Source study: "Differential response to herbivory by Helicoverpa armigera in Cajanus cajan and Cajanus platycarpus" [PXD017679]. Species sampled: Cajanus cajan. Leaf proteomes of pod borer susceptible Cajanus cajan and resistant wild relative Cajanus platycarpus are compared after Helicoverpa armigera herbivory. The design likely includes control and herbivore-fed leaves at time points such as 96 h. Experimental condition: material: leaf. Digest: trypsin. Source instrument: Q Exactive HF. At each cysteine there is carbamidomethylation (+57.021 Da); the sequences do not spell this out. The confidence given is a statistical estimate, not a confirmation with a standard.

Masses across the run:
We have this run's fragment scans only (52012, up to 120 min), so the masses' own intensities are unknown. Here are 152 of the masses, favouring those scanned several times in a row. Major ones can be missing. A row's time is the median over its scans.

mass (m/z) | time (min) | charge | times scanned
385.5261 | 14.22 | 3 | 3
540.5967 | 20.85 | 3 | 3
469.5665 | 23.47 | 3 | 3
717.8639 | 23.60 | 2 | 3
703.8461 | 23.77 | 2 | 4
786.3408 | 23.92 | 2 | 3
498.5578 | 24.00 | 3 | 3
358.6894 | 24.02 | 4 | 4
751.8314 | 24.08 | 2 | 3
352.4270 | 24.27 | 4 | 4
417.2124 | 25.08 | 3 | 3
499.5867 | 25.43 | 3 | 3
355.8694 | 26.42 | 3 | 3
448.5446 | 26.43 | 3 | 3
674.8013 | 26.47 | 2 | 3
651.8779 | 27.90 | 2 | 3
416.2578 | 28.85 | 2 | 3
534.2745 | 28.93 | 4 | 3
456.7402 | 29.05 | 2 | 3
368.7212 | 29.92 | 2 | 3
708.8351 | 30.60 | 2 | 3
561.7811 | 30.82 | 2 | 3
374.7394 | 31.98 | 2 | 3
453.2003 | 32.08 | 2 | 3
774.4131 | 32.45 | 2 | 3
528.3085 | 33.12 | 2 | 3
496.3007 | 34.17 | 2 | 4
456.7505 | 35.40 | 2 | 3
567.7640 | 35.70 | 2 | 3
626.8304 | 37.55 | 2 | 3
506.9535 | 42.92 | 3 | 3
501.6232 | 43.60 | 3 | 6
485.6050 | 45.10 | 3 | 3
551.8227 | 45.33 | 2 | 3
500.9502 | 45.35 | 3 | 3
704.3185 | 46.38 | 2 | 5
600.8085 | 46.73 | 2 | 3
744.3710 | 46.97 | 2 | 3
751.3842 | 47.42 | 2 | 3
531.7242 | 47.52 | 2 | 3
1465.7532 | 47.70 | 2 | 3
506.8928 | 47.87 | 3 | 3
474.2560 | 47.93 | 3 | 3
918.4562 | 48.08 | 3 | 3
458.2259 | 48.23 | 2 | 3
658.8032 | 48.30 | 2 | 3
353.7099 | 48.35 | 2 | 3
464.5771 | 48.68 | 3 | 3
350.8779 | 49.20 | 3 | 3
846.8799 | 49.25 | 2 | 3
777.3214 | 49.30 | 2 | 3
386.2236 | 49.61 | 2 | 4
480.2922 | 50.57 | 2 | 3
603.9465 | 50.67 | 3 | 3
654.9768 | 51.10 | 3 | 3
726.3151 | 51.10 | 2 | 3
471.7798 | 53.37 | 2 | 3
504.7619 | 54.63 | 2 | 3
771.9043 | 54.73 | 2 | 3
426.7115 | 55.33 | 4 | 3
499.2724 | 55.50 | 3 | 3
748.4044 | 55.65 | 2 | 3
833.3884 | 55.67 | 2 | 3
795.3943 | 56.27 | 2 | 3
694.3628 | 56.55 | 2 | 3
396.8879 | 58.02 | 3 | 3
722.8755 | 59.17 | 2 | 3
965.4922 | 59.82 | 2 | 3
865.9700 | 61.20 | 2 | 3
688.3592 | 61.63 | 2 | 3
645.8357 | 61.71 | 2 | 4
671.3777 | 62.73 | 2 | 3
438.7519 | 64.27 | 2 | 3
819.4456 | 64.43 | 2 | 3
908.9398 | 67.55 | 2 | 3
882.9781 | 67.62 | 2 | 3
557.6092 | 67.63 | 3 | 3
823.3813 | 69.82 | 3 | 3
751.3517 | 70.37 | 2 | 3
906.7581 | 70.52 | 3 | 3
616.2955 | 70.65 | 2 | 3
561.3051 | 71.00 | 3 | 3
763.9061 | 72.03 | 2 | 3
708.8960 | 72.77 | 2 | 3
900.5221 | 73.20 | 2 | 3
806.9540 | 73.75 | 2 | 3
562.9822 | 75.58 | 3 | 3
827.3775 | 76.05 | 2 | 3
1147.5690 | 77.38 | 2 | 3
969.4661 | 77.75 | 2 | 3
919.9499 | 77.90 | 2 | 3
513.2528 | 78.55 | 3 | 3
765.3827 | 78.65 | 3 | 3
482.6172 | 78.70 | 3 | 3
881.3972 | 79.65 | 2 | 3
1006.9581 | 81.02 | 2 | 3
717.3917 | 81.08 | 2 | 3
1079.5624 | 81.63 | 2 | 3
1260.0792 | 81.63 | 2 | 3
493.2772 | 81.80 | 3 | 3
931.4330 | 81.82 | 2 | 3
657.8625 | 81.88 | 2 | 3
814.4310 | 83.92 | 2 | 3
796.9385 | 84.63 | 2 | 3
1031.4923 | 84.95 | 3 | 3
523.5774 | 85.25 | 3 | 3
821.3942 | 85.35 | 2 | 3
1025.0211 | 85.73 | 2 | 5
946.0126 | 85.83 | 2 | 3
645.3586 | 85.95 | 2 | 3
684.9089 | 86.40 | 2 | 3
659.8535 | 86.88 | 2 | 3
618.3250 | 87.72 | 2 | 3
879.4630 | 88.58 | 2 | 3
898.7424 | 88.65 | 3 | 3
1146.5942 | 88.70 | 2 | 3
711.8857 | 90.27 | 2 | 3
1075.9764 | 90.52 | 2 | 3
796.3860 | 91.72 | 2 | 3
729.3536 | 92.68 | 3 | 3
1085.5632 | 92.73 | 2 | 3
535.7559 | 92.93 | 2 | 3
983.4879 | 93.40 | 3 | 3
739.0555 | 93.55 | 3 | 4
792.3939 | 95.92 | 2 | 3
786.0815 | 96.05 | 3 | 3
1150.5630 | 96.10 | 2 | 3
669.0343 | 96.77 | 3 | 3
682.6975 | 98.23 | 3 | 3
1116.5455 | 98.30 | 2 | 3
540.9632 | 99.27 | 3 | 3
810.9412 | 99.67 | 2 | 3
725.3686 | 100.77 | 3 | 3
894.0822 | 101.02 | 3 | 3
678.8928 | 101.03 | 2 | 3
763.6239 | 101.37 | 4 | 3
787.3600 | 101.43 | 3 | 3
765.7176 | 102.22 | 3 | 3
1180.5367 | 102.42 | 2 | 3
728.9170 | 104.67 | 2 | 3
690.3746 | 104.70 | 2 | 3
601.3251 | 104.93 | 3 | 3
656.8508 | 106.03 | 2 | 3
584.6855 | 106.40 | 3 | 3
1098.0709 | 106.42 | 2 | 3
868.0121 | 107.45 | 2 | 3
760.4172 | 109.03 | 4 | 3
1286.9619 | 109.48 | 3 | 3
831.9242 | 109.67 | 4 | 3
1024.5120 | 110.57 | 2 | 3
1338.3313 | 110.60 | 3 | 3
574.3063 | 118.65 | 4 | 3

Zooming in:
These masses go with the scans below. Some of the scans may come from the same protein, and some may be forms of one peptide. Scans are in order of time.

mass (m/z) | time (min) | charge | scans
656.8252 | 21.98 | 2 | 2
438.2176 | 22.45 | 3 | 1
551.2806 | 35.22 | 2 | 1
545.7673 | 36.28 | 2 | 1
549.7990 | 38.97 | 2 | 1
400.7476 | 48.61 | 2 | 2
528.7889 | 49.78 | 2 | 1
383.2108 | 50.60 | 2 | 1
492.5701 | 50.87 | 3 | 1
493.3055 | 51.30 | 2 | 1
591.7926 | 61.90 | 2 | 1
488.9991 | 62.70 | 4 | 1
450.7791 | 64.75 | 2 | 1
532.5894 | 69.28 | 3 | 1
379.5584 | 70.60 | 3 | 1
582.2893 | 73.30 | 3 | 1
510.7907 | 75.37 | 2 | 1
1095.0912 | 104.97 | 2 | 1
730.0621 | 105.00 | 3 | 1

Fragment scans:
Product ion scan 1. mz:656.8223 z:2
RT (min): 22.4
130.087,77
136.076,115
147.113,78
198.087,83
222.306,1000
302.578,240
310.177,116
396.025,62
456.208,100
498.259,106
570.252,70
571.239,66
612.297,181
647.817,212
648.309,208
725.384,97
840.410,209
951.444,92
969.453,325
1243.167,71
Best hit: QSKEDINSTYK
Assignment confidence: 0.99
Labelled peaks:
y1: 147.113
y2: 310.177
y4: 498.259
y5: 612.297
y6: 725.384
y7: 840.410
y8: 969.453
y1-NH3: 130.087
y8-H2O: 951.444
b2-H2O: 198.087
b4-NH3: 456.208
b5-H2O: 570.252
b5-NH3: 571.239
precursor-H2O 2+: 647.817
precursor-NH3 2+: 648.309
imm Y: 136.076

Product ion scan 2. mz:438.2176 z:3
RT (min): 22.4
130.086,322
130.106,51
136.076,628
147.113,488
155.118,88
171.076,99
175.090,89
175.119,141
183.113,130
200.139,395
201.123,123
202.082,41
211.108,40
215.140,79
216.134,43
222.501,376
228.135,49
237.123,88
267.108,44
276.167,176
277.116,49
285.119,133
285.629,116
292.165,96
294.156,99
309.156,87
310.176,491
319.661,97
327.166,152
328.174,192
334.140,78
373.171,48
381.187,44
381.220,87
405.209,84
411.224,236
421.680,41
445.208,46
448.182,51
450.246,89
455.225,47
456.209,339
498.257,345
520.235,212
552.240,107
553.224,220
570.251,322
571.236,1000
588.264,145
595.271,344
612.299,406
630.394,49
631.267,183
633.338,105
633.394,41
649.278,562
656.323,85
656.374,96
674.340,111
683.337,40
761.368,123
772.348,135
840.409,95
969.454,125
Same neutral mass as scan 1, in a different charge state and at about the same time. The peaks in common include scan 1's y1, y2, y4, y5, y7 and y8.
Best hit: QSKEDINSTYK
Assignment confidence: 0.99
Labelled peaks:
y1: 147.113
y2: 310.176
y3: 411.224
y4: 498.257
y5: 612.299
y7: 840.409
y8: 969.454
b4 2+: 237.123
b5: 588.264
y1-NH3: 130.086
y2-H2O: 292.165
y5-NH3: 595.271
b3-NH3: 327.166
b4-H2O: 455.225
b4-NH3: 456.209
b5-H2O: 570.251
b5-NH3: 571.236
b5-H2O 2+: 285.629
b6-H2O: 683.337
internal-IN-CO: 200.139
internal-NS: 202.082
internal-SK: 216.134
internal-IN: 228.135
internal-KED: 373.171
imm Y: 136.076

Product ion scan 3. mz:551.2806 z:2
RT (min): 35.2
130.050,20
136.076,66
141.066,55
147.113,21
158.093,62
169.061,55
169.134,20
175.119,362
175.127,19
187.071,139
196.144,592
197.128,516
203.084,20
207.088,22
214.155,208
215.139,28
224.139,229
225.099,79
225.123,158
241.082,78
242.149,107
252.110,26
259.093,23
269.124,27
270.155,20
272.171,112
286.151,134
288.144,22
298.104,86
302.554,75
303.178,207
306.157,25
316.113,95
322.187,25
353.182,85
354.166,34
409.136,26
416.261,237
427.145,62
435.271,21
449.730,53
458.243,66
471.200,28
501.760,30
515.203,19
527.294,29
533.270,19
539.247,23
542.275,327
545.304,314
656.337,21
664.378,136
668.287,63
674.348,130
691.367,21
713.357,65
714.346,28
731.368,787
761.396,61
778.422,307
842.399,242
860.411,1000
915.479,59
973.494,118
Best hit: QLEGEELQR
Assignment confidence: 0.99
Labelled peaks:
y1: 175.119
y2: 303.178
y3: 416.261
y4: 545.304
y5: 674.348
y6: 731.368
y7: 860.411
y8: 973.494
b2: 242.149
y1-NH3: 158.093
y2-NH3: 286.151
y4-H2O: 527.294
y5-H2O: 656.337
y6-H2O: 713.357
y6-NH3: 714.346
y7-H2O: 842.399
b2-H2O: 224.139
b2-NH3: 225.123
b3-H2O: 353.182
b3-NH3: 354.166
b5-H2O: 539.247
b6-H2O: 668.287
a2: 214.155
precursor-H2O 2+: 542.275
internal-EG-H2O: 169.061
internal-EG: 187.071
internal-EE-H2O: 241.082
internal-EE: 259.093
internal-EGE-H2O: 298.104
internal-EGE: 316.113
Another precursor seems to contribute: VSHNTQLFR/2 at m/z 551.29, with y2 322.187, y3 435.271, y5 664.378, y6 778.422, y7 915.479

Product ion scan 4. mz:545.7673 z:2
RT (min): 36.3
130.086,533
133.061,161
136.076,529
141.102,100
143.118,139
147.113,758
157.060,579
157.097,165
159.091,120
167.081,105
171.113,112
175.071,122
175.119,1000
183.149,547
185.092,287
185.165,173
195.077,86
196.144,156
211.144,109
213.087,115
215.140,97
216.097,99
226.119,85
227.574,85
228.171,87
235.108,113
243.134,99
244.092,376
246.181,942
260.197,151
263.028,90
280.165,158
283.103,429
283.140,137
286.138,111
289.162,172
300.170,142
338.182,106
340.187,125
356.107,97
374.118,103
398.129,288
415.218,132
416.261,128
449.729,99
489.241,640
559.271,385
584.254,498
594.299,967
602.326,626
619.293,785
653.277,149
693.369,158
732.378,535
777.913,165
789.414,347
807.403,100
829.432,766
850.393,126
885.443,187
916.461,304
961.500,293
Best hit: SSSPIEEDVK
Assignment confidence: 0.95
Labelled peaks:
y1: 147.113
y2: 246.181
y5: 619.293
y6: 732.378
y7: 829.432
y7 2+: 415.218
y8: 916.461
b2: 175.071
y1-NH3: 130.086
y2-H2O: 228.171
y8-H2O 2+: 449.729
b2-H2O: 157.060
b3-H2O: 244.092
internal-PIE: 340.187
internal-EED-H2O: 356.107
internal-EED: 374.118
internal-PIEED: 584.254

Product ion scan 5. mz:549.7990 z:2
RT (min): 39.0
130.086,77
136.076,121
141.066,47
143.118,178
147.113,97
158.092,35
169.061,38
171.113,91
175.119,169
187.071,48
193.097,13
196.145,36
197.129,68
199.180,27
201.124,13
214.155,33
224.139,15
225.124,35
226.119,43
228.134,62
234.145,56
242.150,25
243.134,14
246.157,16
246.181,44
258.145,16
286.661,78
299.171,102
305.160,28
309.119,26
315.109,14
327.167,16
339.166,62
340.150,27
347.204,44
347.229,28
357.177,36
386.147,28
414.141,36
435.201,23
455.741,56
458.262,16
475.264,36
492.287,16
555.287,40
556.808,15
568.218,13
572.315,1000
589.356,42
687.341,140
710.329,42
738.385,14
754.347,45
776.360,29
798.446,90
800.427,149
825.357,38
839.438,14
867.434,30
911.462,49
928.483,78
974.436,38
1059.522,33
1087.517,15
Best hit: AVQLDPQTAR
Assignment confidence: 0.99
Labelled peaks:
y1: 175.119
y2: 246.157
y3: 347.204
y4: 475.264
y5: 572.315
y5 2+: 286.661
y6: 687.341
y7: 800.427
y8: 928.483
b2: 171.113
b3: 299.171
y1-NH3: 158.092
y5-NH3: 555.287
y8-NH3: 911.462
y8-H2O 2+: 455.741
a2: 143.118
internal-QL-CO: 214.155
internal-PQ: 226.119
internal-VQ: 228.134
internal-QL: 242.150
internal-PQT: 327.167
internal-QLD: 357.177

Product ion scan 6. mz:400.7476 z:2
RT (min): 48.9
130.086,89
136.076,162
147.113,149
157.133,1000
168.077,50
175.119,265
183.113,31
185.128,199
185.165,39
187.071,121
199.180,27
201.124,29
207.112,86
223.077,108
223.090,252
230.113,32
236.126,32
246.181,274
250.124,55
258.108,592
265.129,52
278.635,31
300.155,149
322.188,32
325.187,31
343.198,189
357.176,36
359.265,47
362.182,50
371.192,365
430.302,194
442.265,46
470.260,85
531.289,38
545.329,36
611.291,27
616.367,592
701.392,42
Best hit: AIADALVK
Assignment confidence: 0.99
Labelled peaks:
y1: 147.113
y2: 246.181
y3: 359.265
y4: 430.302
y5: 545.329
y6: 616.367
b2: 185.128
b4: 371.192
y1-NH3: 130.086
a2: 157.133
a4: 343.198
internal-AD: 187.071
internal-ADA: 258.108
internal-IAD: 300.155

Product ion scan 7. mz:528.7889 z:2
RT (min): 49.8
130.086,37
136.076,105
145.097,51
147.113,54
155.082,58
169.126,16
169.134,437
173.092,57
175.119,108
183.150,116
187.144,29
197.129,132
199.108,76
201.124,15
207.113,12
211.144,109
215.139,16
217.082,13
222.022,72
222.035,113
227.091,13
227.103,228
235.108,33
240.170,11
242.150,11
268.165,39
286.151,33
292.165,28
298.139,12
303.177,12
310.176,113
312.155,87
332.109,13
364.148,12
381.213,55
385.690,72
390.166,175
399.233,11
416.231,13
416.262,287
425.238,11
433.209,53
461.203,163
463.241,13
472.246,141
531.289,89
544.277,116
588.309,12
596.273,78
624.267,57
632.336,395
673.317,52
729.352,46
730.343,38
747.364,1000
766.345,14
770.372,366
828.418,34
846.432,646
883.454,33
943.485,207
Best hit: LPVDTDLQR
Assignment confidence: 0.99
Labelled peaks:
y1: 175.119
y2: 303.177
y3: 416.262
y4: 531.289
y5: 632.336
y6: 747.364
y7: 846.432
y8: 943.485
y8 2+: 472.246
b2: 211.144
b4: 425.238
y2-NH3: 286.151
y3-NH3: 399.233
y6-H2O: 729.352
y6-NH3: 730.343
y7-H2O: 828.418
y8-H2O 2+: 463.241
a2: 183.150
internal-PV-CO: 169.134
internal-PV: 197.129
internal-DT: 217.082
internal-LQ: 242.150
internal-PVD: 312.155
internal-DTD: 332.109
Another precursor seems to contribute: ATIPEYAYK/2 at m/z 528.27, with y1 147.113, b2 173.092, y2 310.176, y3 381.213, y4 544.277, y5 673.317, y6 770.372, y7 883.454

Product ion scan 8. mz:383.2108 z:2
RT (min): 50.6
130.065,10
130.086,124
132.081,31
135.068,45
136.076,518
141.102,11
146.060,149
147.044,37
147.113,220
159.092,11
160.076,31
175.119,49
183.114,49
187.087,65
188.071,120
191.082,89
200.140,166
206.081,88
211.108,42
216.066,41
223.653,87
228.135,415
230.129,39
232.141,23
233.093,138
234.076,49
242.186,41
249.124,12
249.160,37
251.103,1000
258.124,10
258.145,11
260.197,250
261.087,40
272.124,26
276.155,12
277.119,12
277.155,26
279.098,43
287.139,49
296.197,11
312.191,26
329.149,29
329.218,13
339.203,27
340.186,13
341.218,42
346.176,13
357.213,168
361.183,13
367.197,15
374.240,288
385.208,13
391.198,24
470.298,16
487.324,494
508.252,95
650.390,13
Best hit: YDLGGLK
Assignment confidence: 0.30
Labelled peaks:
y1: 147.113
y2: 260.197
y4: 374.240
y5: 487.324
b2: 279.098
y1-NH3: 130.086
y2-H2O: 242.186
y4-NH3: 357.213
y5-NH3: 470.298
b2-H2O: 261.087
a2: 251.103
internal-LGG: 228.135
internal-LGGL: 341.218
imm Y: 136.076

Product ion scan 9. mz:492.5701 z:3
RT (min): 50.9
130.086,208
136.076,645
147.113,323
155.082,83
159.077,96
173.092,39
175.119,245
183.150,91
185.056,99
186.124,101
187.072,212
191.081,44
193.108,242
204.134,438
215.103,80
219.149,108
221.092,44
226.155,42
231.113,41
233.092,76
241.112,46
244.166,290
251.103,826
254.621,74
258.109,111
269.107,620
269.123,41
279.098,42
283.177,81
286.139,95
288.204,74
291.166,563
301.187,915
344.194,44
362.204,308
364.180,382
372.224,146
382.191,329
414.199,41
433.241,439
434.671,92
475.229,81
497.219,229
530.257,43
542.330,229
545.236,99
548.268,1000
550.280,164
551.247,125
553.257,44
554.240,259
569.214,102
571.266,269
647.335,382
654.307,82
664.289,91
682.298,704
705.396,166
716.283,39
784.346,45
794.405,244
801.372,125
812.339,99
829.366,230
Best hit: unassigned

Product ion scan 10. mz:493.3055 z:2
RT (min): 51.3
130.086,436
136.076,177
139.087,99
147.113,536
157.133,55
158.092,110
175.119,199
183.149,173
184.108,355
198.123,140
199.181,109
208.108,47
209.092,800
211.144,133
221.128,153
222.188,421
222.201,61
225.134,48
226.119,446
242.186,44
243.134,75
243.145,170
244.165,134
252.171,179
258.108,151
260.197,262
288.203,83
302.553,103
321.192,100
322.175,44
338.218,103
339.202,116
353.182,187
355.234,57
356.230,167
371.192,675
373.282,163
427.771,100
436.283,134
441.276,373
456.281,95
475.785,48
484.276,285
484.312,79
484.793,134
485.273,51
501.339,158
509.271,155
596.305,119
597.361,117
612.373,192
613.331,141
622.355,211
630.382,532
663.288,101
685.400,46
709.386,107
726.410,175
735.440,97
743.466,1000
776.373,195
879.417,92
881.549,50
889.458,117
Best hit: NKLEQLLK
Assignment confidence: 0.99
Labelled peaks:
y1: 147.113
y2: 260.197
y3: 373.282
y4: 501.339
y5: 630.382
y6: 743.466
y7 2+: 436.283
b2: 243.145
b3: 356.230
b4: 485.273
b5: 613.331
b6: 726.410
y1-NH3: 130.086
y2-H2O: 242.186
y4-NH3: 484.312
y5-H2O: 612.373
y7-NH3 2+: 427.771
b2-H2O: 225.134
b2-NH3: 226.119
b3-H2O: 338.218
b3-NH3: 339.202
b5-NH3: 596.305
b6-NH3: 709.386
precursor-NH3 2+: 484.793
internal-LE: 243.134
internal-EQ: 258.108
internal-LEQ-H2O: 353.182
internal-QLL: 355.234
internal-LEQ: 371.192
internal-LEQL: 484.276

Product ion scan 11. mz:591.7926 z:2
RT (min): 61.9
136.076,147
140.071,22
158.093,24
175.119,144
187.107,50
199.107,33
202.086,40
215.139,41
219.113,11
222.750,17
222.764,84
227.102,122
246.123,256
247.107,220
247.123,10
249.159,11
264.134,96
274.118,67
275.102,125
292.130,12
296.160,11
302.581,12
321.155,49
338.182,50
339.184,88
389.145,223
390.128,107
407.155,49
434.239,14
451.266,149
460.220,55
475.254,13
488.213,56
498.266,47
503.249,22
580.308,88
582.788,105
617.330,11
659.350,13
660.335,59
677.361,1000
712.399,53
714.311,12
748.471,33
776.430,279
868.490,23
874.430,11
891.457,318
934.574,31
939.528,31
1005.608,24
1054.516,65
Best hit: QYDVPEIYR
Assignment confidence: 0.99
Labelled peaks:
y1: 175.119
y2: 338.182
y3: 451.266
y4: 580.308
y5: 677.361
y5 2+: 339.184
y6: 776.430
y7: 891.457
y8: 1054.516
b2: 292.130
b3: 407.155
y1-NH3: 158.093
y2-NH3: 321.155
y3-NH3: 434.239
y5-H2O: 659.350
y5-NH3: 660.335
y7-NH3: 874.430
b2-H2O: 274.118
b2-NH3: 275.102
b3-H2O: 389.145
b3-NH3: 390.128
b4-H2O: 488.213
b6-H2O: 714.311
a2: 264.134
precursor-H2O 2+: 582.788
internal-PE-CO: 199.107
internal-PE: 227.102
internal-PEIY: 503.249
imm Y: 136.076

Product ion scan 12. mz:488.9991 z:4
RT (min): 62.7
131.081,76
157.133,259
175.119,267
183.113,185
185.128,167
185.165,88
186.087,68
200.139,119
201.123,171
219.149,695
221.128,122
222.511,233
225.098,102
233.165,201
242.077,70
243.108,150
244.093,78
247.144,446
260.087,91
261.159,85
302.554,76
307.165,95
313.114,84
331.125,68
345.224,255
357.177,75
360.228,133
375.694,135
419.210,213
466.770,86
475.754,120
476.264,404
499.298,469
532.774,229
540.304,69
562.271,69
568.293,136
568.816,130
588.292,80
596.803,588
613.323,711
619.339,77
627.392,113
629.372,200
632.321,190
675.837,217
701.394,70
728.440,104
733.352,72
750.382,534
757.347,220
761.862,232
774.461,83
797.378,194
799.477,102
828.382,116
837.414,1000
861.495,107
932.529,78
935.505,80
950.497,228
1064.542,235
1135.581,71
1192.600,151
Best hit: none found

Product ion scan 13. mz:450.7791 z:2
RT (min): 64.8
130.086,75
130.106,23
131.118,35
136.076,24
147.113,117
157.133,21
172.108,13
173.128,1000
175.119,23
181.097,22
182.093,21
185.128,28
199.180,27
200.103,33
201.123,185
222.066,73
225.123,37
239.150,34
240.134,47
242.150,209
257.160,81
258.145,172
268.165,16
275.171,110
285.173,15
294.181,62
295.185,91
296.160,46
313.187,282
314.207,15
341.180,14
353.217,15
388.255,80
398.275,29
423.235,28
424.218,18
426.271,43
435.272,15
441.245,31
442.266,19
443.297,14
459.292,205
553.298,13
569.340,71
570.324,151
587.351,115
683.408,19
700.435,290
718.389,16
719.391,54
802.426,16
Best hit: SLLQALQK
Assignment confidence: 0.99
Labelled peaks:
y1: 147.113
y2: 275.171
y3: 388.255
y4: 459.292
y5: 587.351
y5 2+: 294.181
y6: 700.435
b2: 201.123
b3: 314.207
b4: 442.266
y1-NH3: 130.086
y2-H2O: 257.160
y2-NH3: 258.145
y5-NH3: 570.324
y6-NH3: 683.408
a2: 173.128
internal-AL-CO: 157.133
internal-QA-CO: 172.108
internal-AL: 185.128
internal-QA: 200.103
internal-LQ: 242.150
internal-LQA: 313.187
internal-LLQA: 426.271
internal-QALQ: 441.245

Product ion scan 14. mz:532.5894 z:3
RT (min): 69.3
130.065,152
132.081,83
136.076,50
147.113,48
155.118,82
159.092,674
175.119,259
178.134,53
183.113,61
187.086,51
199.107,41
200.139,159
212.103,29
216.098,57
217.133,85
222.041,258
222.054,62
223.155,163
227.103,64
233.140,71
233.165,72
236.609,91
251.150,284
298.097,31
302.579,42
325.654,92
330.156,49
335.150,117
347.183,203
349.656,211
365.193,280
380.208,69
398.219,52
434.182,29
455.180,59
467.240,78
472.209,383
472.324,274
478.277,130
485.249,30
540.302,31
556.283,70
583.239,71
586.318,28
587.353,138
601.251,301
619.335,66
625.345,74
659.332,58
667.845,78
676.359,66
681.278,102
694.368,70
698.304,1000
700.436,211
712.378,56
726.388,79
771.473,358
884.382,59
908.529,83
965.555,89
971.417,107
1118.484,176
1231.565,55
Best hit: NIHLFSWPEHCR
Assignment confidence: 0.99
Labelled peaks:
y1: 175.119
y2: 335.150
y3: 472.209
y3 2+: 236.609
y4: 601.251
y5: 698.304
y5 2+: 349.656
y6: 884.382
y7: 971.417
y8: 1118.484
y9: 1231.565
b3: 365.193
b4: 478.277
b5: 625.345
b6: 712.378
y3-NH3: 455.180
y4-H2O: 583.239
y5-NH3: 681.278
y6-NH3 2+: 434.182
b3-H2O: 347.183
b6-H2O: 694.368
a2: 200.139
internal-PE-CO: 199.107
internal-IH-CO: 223.155
internal-PE: 227.103
internal-IH: 251.150
internal-HC: 298.097
internal-HLF: 398.219
internal-HLFS: 485.249
imm W: 159.092
Another precursor seems to contribute: FPNGTNGHALDILAR/3 at m/z 532.61, with y4 472.324, y5 587.353, y6 700.436, y7 771.473, y8 908.529, y9 965.555

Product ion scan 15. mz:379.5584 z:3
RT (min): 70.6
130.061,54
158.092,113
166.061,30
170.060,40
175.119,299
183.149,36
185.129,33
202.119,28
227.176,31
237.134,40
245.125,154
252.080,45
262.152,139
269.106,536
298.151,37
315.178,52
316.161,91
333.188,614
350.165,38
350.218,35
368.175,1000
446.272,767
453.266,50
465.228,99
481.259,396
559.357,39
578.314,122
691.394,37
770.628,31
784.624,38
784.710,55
Best hit: MHVIPLLASR
Assignment confidence: 0.99
Labelled peaks:
y1: 175.119
y2: 262.152
y3: 333.188
y4: 446.272
y5: 559.357
b2: 269.106
b3: 368.175
b4: 481.259
b5: 578.314
b6: 691.394
y1-NH3: 158.092
y2-NH3: 245.125
y3-H2O: 315.178
y3-NH3: 316.161
b3-H2O: 350.165
a4: 453.266
internal-LA: 185.129
internal-LL: 227.176
internal-HV: 237.134
internal-HVI: 350.218

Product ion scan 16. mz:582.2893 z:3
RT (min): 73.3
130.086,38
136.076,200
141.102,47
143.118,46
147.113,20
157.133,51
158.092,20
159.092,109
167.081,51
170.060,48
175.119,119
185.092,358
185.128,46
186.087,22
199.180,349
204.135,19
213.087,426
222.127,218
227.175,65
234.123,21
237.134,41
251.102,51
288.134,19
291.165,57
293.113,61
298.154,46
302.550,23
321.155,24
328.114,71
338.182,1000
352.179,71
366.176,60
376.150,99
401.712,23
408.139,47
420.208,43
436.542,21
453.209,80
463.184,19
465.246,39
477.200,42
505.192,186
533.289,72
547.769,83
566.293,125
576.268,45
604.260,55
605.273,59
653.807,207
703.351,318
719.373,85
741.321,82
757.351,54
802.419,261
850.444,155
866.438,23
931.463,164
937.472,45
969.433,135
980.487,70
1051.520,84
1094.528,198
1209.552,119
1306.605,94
Best hit: LLPDPDYEVHIDYR
Assignment confidence: 0.99
Labelled peaks:
y1: 175.119
y2: 338.182
y3: 453.209
y4: 566.293
y5: 703.351
y5 2+: 352.179
y6: 802.419
y6 2+: 401.712
y7: 931.463
y8: 1094.528
y8 2+: 547.769
y9: 1209.552
y9 2+: 605.273
y10: 1306.605
y10 2+: 653.807
b2: 227.175
y1-NH3: 158.092
y2-NH3: 321.155
a2: 199.180
internal-PD-CO: 185.092
internal-PD: 213.087
internal-VH: 237.134
internal-YE: 293.113
internal-DPD: 328.114
internal-EVH: 366.176
internal-PDY: 376.150
internal-DYE: 408.139
internal-VHID: 465.246
internal-PDYE: 505.192
internal-PDYEV: 604.260
internal-PDYEVH: 741.321
imm Y: 136.076
Another precursor seems to contribute: IANFWIESGK/2 at m/z 582.81, with y1 147.113, b2 185.128, y2 204.135, y3 291.165, y4 420.208, y5 533.289, y6 719.373, y7 866.438, y8 980.487, y9 1051.520

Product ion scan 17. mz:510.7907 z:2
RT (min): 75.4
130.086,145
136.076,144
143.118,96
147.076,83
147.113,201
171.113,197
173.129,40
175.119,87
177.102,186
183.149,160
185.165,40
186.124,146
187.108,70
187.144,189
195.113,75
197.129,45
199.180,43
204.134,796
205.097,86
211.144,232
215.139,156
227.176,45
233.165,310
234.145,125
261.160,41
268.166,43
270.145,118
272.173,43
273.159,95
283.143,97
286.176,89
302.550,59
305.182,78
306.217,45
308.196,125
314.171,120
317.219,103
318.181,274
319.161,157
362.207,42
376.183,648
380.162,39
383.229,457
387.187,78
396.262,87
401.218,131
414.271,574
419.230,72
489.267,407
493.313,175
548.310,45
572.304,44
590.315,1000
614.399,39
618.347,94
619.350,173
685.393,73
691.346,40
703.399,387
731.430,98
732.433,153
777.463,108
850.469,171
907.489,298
Best hit: LGFITIGDGK
Assignment confidence: 0.99
Labelled peaks:
y1: 147.113
y2: 204.134
y3: 319.161
y4: 376.183
y5: 489.267
y6: 590.315
y7: 703.399
y8: 850.469
y9: 907.489
b2: 171.113
b3: 318.181
y1-NH3: 130.086
y2-H2O: 186.124
y2-NH3: 187.108
y6-H2O: 572.304
y7-H2O: 685.393
a2: 143.118
internal-GF-CO: 177.102
internal-IT-CO: 187.144
internal-IT-H2O: 197.129
internal-GF: 205.097
internal-IT: 215.139
internal-FI-CO: 233.165
internal-FI: 261.160
internal-FIT: 362.207
internal-TIGD: 387.187
internal-GFIT: 419.230

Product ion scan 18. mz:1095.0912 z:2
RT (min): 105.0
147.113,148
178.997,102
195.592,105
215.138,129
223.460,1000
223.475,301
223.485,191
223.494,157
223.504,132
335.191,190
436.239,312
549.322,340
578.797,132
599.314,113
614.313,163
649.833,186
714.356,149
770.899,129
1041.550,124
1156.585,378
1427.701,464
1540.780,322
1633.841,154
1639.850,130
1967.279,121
Best hit: RIEAEELSLDAAELVITSTK via the M+1 peak
Assignment confidence: 0.99
Labelled peaks:
y1: 147.113
y3: 335.191
y4: 436.239
y5: 549.322
b5: 599.314
b9: 1041.550
b10: 1156.585
b10 2+: 578.797
b11 2+: 614.313
b12 2+: 649.833
b13: 1427.701
b13 2+: 714.356
b14: 1540.780
b14 2+: 770.899
b15: 1639.850
internal-IT: 215.138

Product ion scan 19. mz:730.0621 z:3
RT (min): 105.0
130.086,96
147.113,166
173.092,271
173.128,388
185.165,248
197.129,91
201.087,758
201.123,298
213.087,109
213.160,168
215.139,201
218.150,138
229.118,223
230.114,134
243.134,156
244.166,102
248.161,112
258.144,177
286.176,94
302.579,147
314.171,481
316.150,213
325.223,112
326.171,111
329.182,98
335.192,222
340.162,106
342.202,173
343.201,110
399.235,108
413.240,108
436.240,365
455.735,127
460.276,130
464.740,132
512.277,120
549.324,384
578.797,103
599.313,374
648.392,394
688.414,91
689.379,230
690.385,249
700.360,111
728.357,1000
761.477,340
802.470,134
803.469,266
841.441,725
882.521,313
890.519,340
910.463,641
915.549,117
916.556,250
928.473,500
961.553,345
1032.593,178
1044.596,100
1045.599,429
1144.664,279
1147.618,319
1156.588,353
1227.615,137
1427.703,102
Best hit: RIEAEELSLDAAELVITSTK
Assignment confidence: 0.99
Labelled peaks:
y1: 147.113
y2: 248.161
y3: 335.192
y4: 436.240
y5: 549.324
y6: 648.392
y7: 761.477
y8: 890.519
y9: 961.553
y10: 1032.593
y11: 1147.618
b3: 399.235
b5: 599.313
b6: 728.357
b7: 841.441
b8: 928.473
b8 2+: 464.740
b10: 1156.588
b10 2+: 578.797
b11: 1227.615
b13: 1427.703
y1-NH3: 130.086
b8-H2O: 910.463
b8-H2O 2+: 455.735
b9-H2O 2+: 512.277
a6: 700.360
internal-EA-CO: 173.092
internal-LS-CO: 173.128
internal-LV-CO: 185.165
internal-IT-H2O: 197.129
internal-EA: 201.087
internal-LS: 201.123
internal-LV: 213.160
internal-IT: 215.139
internal-LD: 229.118
internal-IE: 243.134
internal-IEA: 314.171
internal-SLD: 316.150
internal-ELV: 342.202
internal-AELV: 413.240

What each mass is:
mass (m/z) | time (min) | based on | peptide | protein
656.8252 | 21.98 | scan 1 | QSKEDINSTYK | Sucrose-phosphate synthase (A0A151U227)
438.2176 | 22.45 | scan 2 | QSKEDINSTYK | Sucrose-phosphate synthase (A0A151U227)
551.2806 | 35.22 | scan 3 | QLEGEELQR | Sucrose-phosphate synthase (A0A151U227)
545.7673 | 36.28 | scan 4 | SSSPIEEDVK | a variant or close relative of Sucrose-phosphate synthase (A0A151U227)
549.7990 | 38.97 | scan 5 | AVQLDPQTAR | Sucrose-phosphate synthase (A0A151U227)
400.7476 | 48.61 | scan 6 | AIADALVK | Sucrose-phosphate synthase (A0A151U227)
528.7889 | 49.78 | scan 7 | LPVDTDLQR | DUF7148 domain-containing protein (A0A151U3M4)
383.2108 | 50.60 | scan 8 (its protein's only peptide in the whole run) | YDLGGLK (only a guess) | TD and POZ domain-containing protein 2 (A0A151TSF1), if the peptide is right (rests on one peptide)
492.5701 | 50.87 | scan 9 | not assigned | -
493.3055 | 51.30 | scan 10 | NKLEQLLK | Sucrose-phosphate synthase (A0A151U227)
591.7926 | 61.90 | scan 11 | QYDVPEIYR | Sucrose-phosphate synthase (A0A151U227)
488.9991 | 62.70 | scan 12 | not assigned | -
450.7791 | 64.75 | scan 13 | SLLQALQK | DUF7148 domain-containing protein (A0A151U3M4)
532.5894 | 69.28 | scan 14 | NIHLFSWPEHCR | Sucrose-phosphate synthase (A0A151U227)
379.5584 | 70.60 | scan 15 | MHVIPLLASR | Sucrose-phosphate synthase (A0A151U227)
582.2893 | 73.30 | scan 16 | LLPDPDYEVHIDYR | Sucrose-phosphate synthase (A0A151U227)
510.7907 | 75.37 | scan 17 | LGFITIGDGK | DUF7148 domain-containing protein (A0A151U3M4)
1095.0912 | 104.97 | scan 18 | RIEAEELSLDAAELVITSTK via the M+1 peak | Sucrose-phosphate synthase (A0A151U227)
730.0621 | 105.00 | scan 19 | RIEAEELSLDAAELVITSTK | Sucrose-phosphate synthase (A0A151U227)

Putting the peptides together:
- Scans 1, 2, 3, 4, 5, 6, 10, 11, 14, 15, 16, 18 and 19: 11 peptides of Sucrose-phosphate synthase (KK1_005963, A0A151U227) or of its close relatives.
- Scans 7, 13 and 17: 3 peptides of DUF7148 domain-containing protein (KK1_006555, A0A151U3M4). These scans cover residues 78-86, 121-130 and 174-181 of its 188 residues.